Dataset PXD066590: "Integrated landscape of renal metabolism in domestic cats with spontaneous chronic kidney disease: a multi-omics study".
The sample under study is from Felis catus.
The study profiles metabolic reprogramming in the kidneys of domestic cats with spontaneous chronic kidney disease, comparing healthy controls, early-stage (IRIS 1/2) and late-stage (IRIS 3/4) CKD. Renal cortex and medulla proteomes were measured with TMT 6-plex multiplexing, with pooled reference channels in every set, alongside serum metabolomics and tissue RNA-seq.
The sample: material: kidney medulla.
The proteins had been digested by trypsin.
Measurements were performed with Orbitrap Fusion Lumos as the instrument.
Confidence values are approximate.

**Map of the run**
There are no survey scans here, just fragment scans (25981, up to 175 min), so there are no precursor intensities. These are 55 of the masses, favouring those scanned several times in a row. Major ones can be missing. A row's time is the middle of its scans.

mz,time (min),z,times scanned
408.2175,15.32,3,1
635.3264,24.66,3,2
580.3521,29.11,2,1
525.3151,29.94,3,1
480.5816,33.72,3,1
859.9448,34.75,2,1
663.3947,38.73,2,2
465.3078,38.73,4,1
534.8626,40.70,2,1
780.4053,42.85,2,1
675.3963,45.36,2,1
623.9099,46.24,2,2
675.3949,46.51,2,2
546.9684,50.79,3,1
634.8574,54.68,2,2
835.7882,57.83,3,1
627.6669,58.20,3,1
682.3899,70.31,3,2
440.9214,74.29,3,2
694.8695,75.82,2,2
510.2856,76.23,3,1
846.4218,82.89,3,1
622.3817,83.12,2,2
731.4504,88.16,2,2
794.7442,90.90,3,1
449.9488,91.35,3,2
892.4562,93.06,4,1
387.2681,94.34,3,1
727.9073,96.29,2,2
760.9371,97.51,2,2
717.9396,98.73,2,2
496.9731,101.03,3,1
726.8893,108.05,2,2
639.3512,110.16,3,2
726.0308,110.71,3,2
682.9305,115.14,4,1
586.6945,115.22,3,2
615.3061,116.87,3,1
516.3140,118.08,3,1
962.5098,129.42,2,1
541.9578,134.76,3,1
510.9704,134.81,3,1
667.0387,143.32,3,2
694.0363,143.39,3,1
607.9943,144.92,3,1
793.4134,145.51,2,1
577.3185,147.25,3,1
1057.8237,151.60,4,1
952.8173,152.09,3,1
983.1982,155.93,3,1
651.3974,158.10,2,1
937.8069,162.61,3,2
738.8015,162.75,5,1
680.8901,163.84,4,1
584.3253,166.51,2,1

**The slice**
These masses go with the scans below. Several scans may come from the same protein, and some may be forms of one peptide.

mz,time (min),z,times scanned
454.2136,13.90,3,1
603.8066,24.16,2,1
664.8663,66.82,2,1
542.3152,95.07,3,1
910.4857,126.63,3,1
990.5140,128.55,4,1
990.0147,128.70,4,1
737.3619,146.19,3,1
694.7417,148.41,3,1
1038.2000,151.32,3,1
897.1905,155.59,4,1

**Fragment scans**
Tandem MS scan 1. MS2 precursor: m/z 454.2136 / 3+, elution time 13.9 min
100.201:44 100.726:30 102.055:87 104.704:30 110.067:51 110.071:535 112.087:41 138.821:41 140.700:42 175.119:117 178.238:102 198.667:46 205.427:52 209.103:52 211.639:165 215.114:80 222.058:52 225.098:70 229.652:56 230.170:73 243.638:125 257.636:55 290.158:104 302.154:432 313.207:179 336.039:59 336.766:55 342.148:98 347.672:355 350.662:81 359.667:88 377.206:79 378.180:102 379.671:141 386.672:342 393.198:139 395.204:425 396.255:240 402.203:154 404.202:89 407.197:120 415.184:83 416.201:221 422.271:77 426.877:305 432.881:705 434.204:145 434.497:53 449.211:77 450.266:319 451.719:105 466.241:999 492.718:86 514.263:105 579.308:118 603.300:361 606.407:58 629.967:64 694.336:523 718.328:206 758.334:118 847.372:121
Assigned peaks:
| m/z | ion |
|---|---|
| 175.12 | y1 +R |
| 395.20 | y3 +YG |
| 466.24 | y4 +A |
| 603.30 | y5 +H |
| 302.15 | y5²⁺ |
| 718.33 | y6 +D |
| 359.67 | y6²⁺ |
| 847.37 | y7 +E |
| 492.72 | y8²⁺ +H |
| 377.21 | b1 +(tmt)-M(ox) |
| 514.26 | b2 +H |
| 257.64 | b2²⁺ |
| 758.33 | b4 +ED |
| 379.67 | b4²⁺ |
| 215.11 | y2-NH3 |
| 378.18 | y3-NH3 |
| 449.21 | y4-NH3 |
| 350.66 | y6-H2O²⁺ |
| 415.18 | y7-H2O²⁺ |
| 450.27 | b2-CH4SO |
| 579.31 | b3-CH4SO |
| 694.34 | b4-CH4SO |
| 432.88 | prec-CH4SO³⁺ |
| 209.10 | internal HA |
| 102.06 | immonium E |
| 110.07 | immonium H |
| 112.09 | immonium R-NH3 |
| 230.17 | intact tag |
Candidates: {"(tmt)-M(ox)HEDHAYGR": "99%"}

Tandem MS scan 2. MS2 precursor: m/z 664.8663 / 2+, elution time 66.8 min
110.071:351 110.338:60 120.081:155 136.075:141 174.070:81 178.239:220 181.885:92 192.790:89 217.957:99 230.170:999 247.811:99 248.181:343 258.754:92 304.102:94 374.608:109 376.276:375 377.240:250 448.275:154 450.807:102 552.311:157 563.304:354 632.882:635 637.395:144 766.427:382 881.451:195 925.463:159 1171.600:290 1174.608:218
Assigned peaks:
| m/z | ion |
|---|---|
| 376.28 | y1 +K(tmt) |
| 637.40 | y3 +FN |
| 766.43 | y4 +E |
| 563.30 | b3 +(tmt)-VM(ox)S |
| 448.28 | a2 |
| 120.08 | immonium F |
| 230.17 | intact tag |
Candidates: {"(tmt)-VM(ox)SEFNK(tmt)": "90%"}

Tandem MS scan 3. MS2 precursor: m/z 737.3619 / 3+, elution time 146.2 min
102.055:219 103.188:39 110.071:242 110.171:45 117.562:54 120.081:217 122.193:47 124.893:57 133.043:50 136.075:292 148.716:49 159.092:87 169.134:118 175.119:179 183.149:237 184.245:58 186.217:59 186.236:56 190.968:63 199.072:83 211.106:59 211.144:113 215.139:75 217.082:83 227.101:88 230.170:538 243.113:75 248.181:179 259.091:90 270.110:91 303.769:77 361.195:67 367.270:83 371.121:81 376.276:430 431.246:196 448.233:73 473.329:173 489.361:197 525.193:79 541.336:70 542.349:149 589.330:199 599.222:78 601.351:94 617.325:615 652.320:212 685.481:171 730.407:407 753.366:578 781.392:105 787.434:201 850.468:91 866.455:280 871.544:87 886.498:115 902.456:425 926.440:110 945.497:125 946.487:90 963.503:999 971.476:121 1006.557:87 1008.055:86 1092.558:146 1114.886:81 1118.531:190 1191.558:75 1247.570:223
Assigned peaks:
| m/z | ion |
|---|---|
| 175.12 | y1 +R |
| 361.20 | y2 +W |
| 448.23 | y3 +S |
| 652.32 | y5 +GF |
| 753.37 | y6 +T |
| 866.46 | y7 +L |
| 963.50 | y8 +P |
| 1092.56 | y9 +E |
| 431.25 | b2 +(tmt)-SN |
| 617.33 | b3 +W |
| 730.41 | b4 +L |
| 787.43 | b5 +G |
| 902.46 | b6 +D |
| 1118.53 | b8 +SE |
| 1247.57 | b9 +E |
| 945.50 | y8-H2O |
| 946.49 | y8-NH3 |
| 971.48 | b7-H2O |
| 589.33 | a3 |
| 183.15 | internal PL-CO |
| 199.07 | internal SE-H2O |
| 211.14 | internal PL |
| 215.14 | internal LT |
| 217.08 | internal SE |
| 227.10 | internal EP |
| 259.09 | internal EE |
| 102.06 | immonium E |
| 120.08 | immonium F |
| 159.09 | immonium W |
| 230.17 | intact tag |
Candidates: {"(tmt)-SNWLGDSEEPLTGFSWR": "99%"}

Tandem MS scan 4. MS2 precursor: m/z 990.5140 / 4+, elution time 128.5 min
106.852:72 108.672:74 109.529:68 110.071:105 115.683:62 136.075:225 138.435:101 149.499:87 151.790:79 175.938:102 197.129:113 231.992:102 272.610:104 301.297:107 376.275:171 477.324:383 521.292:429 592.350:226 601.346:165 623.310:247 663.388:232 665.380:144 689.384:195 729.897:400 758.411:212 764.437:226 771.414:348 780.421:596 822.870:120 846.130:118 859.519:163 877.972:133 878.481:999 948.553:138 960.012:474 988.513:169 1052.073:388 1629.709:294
Assigned peaks:
| m/z | ion |
|---|---|
| 376.28 | y1 +K(tmt) |
| 477.32 | y2 +T |
| 592.35 | y3 +D |
| 663.39 | y4 +A |
| 764.44 | y5 +T |
| 948.55 | y7 +AL |
| 601.35 | y10²⁺ +PGV |
| 521.29 | b2 +(tmt)-QY |
| 689.38 | b4 +PA |
| 988.51 | b7 +NQG |
| 859.52 | y6-H2O |
| 110.07 | immonium H |
| 136.08 | immonium Y |
Candidates: {"(tmt)-QYPANQGQEVEYLVTGTHPYPPGPGVALTADTK(tmt) as its M+2 isotope": "75%", "(tmt)-QYPANQGQ(deam)EVEYLVTGTHPYPPGPGVALTADTK(tmt) as its M+1 isotope": "5%"}
A deamidated peptide is hard to tell from a heavier isotope of the unmodified one.

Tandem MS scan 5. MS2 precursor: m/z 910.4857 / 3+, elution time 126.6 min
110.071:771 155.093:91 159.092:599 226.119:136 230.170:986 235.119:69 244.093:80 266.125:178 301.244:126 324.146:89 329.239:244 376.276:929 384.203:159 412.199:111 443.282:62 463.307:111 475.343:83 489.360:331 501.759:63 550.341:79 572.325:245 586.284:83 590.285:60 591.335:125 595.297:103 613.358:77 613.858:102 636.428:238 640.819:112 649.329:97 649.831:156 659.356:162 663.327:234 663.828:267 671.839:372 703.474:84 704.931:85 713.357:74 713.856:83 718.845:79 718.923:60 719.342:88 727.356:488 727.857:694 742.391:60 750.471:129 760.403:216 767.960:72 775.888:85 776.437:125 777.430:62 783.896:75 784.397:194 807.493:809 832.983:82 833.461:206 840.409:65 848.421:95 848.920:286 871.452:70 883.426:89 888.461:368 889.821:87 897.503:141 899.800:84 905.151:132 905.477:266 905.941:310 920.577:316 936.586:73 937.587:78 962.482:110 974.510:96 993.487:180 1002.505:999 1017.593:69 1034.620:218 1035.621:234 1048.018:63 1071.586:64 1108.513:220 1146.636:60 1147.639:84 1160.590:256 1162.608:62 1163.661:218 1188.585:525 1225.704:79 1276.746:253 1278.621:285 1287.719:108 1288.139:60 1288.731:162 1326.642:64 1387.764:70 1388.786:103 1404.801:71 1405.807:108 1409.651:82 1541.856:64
Assigned peaks:
| m/z | ion |
|---|---|
| 376.28 | y1 +K(tmt) |
| 489.36 | y2 +I |
| 636.43 | y3 +F |
| 750.47 | y4 +N |
| 807.49 | y5 +G |
| 920.58 | y6 +I |
| 1034.62 | y7 +N |
| 1163.66 | y8 +E |
| 1276.75 | y9 +L |
| 1404.80 | y10 +Q |
| 1541.86 | y11 +H |
| 329.24 | b1 +(tmt)-V |
| 443.28 | b2 +N |
| 572.33 | b3 +E |
| 659.36 | b4 +S |
| 760.40 | b5 +T |
| 888.46 | b6 +Q |
| 1002.51 | b7 +N |
| 1188.59 | b8 +W |
| 663.33 | b9²⁺ +H |
| 727.36 | b10²⁺ +Q |
| 783.90 | b11²⁺ +L |
| 848.42 | b12²⁺ +E |
| 1017.59 | y7-NH3 |
| 1146.64 | y8-NH3 |
| 742.39 | b5-H2O |
| 718.85 | b10-NH3²⁺ |
| 301.24 | a1 |
| 974.51 | a7 |
| 1160.59 | a8 |
| 244.09 | internal NE |
| 266.13 | internal HQ |
| 324.15 | internal WH |
| 110.07 | immonium H |
| 159.09 | immonium W |
| 230.17 | intact tag |
| 663.83 | b9²⁺+i |
| 719.34 | b10-NH3²⁺+i |
| 727.86 | b10²⁺+i |
| 1035.62 | y7+i |
| 1147.64 | y8-NH3+i |
| 1405.81 | y10+i |
Candidates: {"(tmt)-VNESTQNWHQLENIGNFIK(tmt)": "99%"}

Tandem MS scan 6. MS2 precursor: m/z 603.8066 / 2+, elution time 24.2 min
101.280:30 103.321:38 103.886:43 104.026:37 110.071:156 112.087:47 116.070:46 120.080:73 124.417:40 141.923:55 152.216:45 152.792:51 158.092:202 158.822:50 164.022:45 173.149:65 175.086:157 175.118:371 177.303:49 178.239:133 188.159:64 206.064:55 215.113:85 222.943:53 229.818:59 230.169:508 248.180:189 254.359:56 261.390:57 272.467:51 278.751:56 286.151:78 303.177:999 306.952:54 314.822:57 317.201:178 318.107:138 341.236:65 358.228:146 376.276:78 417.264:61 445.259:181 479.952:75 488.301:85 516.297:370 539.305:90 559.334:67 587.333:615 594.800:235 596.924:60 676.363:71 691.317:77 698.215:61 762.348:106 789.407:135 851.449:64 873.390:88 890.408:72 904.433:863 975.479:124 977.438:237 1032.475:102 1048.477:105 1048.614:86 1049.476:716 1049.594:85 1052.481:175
Assigned peaks:
| m/z | ion |
|---|---|
| 175.12 | y1 +R |
| 303.18 | y2 +Q |
| 890.41 | y7 |
| 317.20 | b1 +(tmt)-S |
| 789.41 | b5 |
| 904.43 | b6 +D |
| 158.09 | y1-NH3 |
| 286.15 | y2-NH3 |
| 873.39 | y7-NH3 |
| 594.80 | prec-H2O²⁺ |
| 110.07 | immonium H |
| 112.09 | immonium R-NH3 |
| 120.08 | immonium F |
| 230.17 | intact tag |
Candidates: {"(tmt)-SHFTSDQR": "35%"}

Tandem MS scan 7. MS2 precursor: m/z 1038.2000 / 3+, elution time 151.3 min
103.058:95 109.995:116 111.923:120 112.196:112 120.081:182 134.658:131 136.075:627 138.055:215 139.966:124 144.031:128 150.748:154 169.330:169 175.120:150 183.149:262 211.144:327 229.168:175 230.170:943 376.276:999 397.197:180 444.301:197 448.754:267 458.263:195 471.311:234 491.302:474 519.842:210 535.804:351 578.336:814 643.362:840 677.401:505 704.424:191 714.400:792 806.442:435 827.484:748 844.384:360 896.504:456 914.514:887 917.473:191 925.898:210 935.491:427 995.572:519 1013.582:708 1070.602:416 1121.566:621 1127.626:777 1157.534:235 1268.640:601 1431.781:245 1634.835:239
Assigned peaks:
| m/z | ion |
|---|---|
| 376.28 | y1 +K(tmt) |
| 491.30 | y2 +D |
| 578.34 | y3 +S |
| 677.40 | y4 +V |
| 806.44 | y5 +E |
| 935.49 | y6 +E |
| 1121.57 | y7 +W |
| 1268.64 | y8 +F |
| 471.31 | b2 +(tmt)-LQ |
| 643.36 | b4 +GD |
| 714.40 | b5 +A |
| 827.48 | b6 +L |
| 914.51 | b7 +S |
| 1013.58 | b8 +V |
| 1070.60 | b9 +G |
| 1127.63 | b10 +G |
| 1634.84 | b14 |
| 917.47 | y6-H2O |
| 896.50 | b7-H2O |
| 995.57 | b8-H2O |
| 183.15 | internal PI-CO |
| 211.14 | internal PI |
| 120.08 | immonium F |
| 136.08 | immonium Y |
| 230.17 | intact tag |
Candidates: {"(tmt)-LQGDALSVGGYETNPIFWEEVSDK(tmt)": "99%"}

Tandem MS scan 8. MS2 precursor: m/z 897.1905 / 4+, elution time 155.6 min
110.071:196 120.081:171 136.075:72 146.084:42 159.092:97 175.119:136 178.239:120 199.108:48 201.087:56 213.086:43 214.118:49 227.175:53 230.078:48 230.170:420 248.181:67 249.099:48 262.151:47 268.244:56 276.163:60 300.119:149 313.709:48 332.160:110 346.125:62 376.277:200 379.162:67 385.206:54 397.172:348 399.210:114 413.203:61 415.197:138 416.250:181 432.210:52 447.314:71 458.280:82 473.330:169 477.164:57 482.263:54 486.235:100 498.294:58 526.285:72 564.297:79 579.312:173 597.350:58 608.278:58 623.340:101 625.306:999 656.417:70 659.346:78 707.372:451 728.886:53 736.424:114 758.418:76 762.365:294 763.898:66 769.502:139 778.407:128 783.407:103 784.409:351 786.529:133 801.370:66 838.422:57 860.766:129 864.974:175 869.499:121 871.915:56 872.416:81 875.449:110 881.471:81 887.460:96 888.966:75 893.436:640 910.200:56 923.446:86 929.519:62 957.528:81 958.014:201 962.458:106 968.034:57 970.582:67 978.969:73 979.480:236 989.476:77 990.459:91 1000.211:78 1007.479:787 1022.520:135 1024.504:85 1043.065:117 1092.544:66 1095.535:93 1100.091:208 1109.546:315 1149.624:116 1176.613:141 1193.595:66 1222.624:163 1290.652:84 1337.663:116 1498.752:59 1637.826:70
Assigned peaks:
| m/z | ion |
|---|---|
| 175.12 | y1 +R |
| 262.15 | y2 +S |
| 399.21 | y3 +H |
| 625.31 | y5 +PE |
| 762.37 | y6 +H |
| 875.45 | y7 +L |
| 1022.52 | y8 +F |
| 1109.55 | y9 +S |
| 1222.62 | y10 +L |
| 1498.75 | y12 +EF |
| 871.92 | y14²⁺ +ED |
| 978.97 | y16²⁺ +LT |
| 416.25 | b1 +(tmt)-W |
| 579.31 | b2 +Y |
| 707.37 | b3 +Q |
| 778.41 | b4 +A |
| 893.44 | b5 +D |
| 1007.48 | b6 +N |
| 608.28 | y5-NH3 |
| 989.48 | b6-H2O |
| 990.46 | b6-NH3 |
| 979.48 | a6 |
| 227.18 | internal LL |
| 230.08 | internal DN |
| 300.12 | internal PSD |
| 346.13 | internal TED |
| 397.17 | internal PPSD |
| 413.20 | internal PSDL |
| 526.29 | internal PSDLL |
| 623.34 | internal PPSDLL |
| 110.07 | immonium H |
| 120.08 | immonium F |
| 136.08 | immonium Y |
| 159.09 | immonium W |
| 230.17 | intact tag |
| 872.42 | y14²⁺+i |
Candidates: {"(tmt)-WYQADNPPSDLLLTEDEFLSFLHPEHSR": "99%"}

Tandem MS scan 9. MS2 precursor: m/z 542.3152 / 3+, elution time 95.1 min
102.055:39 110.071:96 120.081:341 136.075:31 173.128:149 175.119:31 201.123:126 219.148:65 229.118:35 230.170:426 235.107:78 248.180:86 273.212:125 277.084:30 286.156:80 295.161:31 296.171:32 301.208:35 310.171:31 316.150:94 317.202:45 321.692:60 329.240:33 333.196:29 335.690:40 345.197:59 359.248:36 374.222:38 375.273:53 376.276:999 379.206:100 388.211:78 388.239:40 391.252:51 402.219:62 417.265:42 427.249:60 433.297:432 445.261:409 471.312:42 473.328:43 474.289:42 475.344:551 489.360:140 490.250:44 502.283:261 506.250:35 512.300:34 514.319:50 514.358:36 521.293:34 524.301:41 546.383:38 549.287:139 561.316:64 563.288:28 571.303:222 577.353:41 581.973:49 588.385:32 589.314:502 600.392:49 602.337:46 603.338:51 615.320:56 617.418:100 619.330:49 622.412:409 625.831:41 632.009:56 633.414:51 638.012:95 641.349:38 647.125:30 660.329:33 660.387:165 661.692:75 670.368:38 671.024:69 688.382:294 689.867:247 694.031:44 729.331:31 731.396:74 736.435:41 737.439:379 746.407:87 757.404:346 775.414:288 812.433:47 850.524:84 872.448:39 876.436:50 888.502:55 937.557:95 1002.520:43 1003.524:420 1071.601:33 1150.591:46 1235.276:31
Assigned peaks:
| m/z | ion |
|---|---|
| 376.28 | y1 +K(tmt) |
| 475.34 | y2 +V |
| 622.41 | y3 +F |
| 737.44 | y4 +D |
| 850.52 | y5 +L |
| 937.56 | y6 +S |
| 317.20 | b1 +(tmt)-S |
| 374.22 | b2 +G |
| 502.28 | b3 +Q |
| 589.31 | b4 +S |
| 688.38 | b5 +V |
| 775.41 | b6 +S |
| 888.50 | b7 +L |
| 1003.52 | b8 +D |
| 1150.59 | b9 +F |
| 359.25 | y1-NH3 |
| 571.30 | b4-H2O |
| 670.37 | b5-H2O |
| 757.40 | b6-H2O |
| 474.29 | a3 |
| 561.32 | a4 |
| 660.39 | a5 |
| 173.13 | internal SL-CO |
| 201.12 | internal SL |
| 229.12 | internal LD |
| 316.15 | internal SLD |
| 120.08 | immonium F |
| 230.17 | intact tag |
Candidates: {"(tmt)-SGQSVSLDFVK(tmt)": "99%"}

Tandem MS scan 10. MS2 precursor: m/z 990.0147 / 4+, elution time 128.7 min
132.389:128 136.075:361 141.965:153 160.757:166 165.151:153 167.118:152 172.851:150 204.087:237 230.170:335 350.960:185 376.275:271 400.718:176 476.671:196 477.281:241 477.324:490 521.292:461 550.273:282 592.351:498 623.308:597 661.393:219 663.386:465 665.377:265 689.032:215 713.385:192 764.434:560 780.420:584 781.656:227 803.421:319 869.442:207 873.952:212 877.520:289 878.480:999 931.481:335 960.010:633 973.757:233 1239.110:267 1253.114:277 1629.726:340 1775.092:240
Assigned peaks:
| m/z | ion |
|---|---|
| 376.28 | y1 +K(tmt) |
| 477.32 | y2 +T |
| 592.35 | y3 +D |
| 663.39 | y4 +A |
| 764.43 | y5 +T |
| 877.52 | y6 +L |
| 521.29 | b2 +(tmt)-QY |
| 803.42 | b5 +PAN |
| 931.48 | b6 +Q |
| 1253.11 | b20²⁺ |
| 136.08 | immonium Y |
| 230.17 | intact tag |
Candidates: {"(tmt)-QYPANQGQEVEYLVTGTHPYPPGPGVALTADTK(tmt)": "90%"}

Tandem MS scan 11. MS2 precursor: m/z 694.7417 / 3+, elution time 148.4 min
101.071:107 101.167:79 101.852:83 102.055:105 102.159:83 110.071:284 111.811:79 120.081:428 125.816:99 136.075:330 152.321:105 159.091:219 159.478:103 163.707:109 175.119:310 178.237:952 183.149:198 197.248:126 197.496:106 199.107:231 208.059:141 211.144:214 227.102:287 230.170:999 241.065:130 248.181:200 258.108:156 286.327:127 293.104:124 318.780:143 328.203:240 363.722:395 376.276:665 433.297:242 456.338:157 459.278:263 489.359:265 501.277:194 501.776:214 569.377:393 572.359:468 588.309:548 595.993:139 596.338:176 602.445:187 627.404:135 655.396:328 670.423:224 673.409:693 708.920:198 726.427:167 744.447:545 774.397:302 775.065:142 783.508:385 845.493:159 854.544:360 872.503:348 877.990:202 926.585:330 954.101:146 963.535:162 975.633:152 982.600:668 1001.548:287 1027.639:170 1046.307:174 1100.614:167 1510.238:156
Assigned peaks:
| m/z | ion |
|---|---|
| 175.12 | y1 +R |
| 569.38 | y5 |
| 670.42 | y6 +T |
| 783.51 | y7 +L |
| 854.54 | y8 +A |
| 982.60 | y10 +GA |
| 459.28 | b3 +(tmt)-AGT |
| 572.36 | b4 +L |
| 673.41 | b5 +T |
| 744.45 | b6 +A |
| 872.50 | b7 +Q |
| 1001.55 | b8 +E |
| 1100.61 | b9 +V |
| 655.40 | b5-H2O |
| 726.43 | b6-H2O |
| 101.07 | immonium Q |
| 102.06 | immonium E |
| 230.17 | intact tag |
Candidates: {"(tmt)-AGTLTAQEVGAALTPLLAR": "99%"}

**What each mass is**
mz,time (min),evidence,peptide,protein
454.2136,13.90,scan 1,(tmt)-M(ox)HEDHAYGR,SARDH
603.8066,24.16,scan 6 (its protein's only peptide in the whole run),(tmt)-SHFTSDQR (only a guess),"ZNF169, if the peptide is right (rests on one peptide)"
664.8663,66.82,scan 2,(tmt)-VM(ox)SEFNK(tmt),CD63
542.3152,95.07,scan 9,(tmt)-SGQSVSLDFVK(tmt),SARDH
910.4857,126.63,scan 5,(tmt)-VNESTQNWHQLENIGNFIK(tmt),CNN1
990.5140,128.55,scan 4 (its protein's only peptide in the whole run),(tmt)-QYPANQGQEVEYLVTGTHPYPPGPGVALTADTK(tmt) as its M+2 isotope (uncertain),PLRG1 (rests on one peptide)
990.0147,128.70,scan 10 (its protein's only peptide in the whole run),(tmt)-QYPANQGQEVEYLVTGTHPYPPGPGVALTADTK(tmt),PLRG1 (rests on one peptide)
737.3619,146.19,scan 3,(tmt)-SNWLGDSEEPLTGFSWR,ATL3
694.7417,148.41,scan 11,(tmt)-AGTLTAQEVGAALTPLLAR,EPPK1
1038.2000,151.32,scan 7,(tmt)-LQGDALSVGGYETNPIFWEEVSDK(tmt),SARDH
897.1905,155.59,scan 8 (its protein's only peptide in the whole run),(tmt)-WYQADNPPSDLLLTEDEFLSFLHPEHSR,SDF4 (rests on one peptide)

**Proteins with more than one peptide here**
- Scans 1, 7 and 9: 3 peptides of Sarcosine dehydrogenase (SARDH, A0ABI7VTS0). These scans cover residues 391-414, 602-610 and 944-954 of its 988 residues.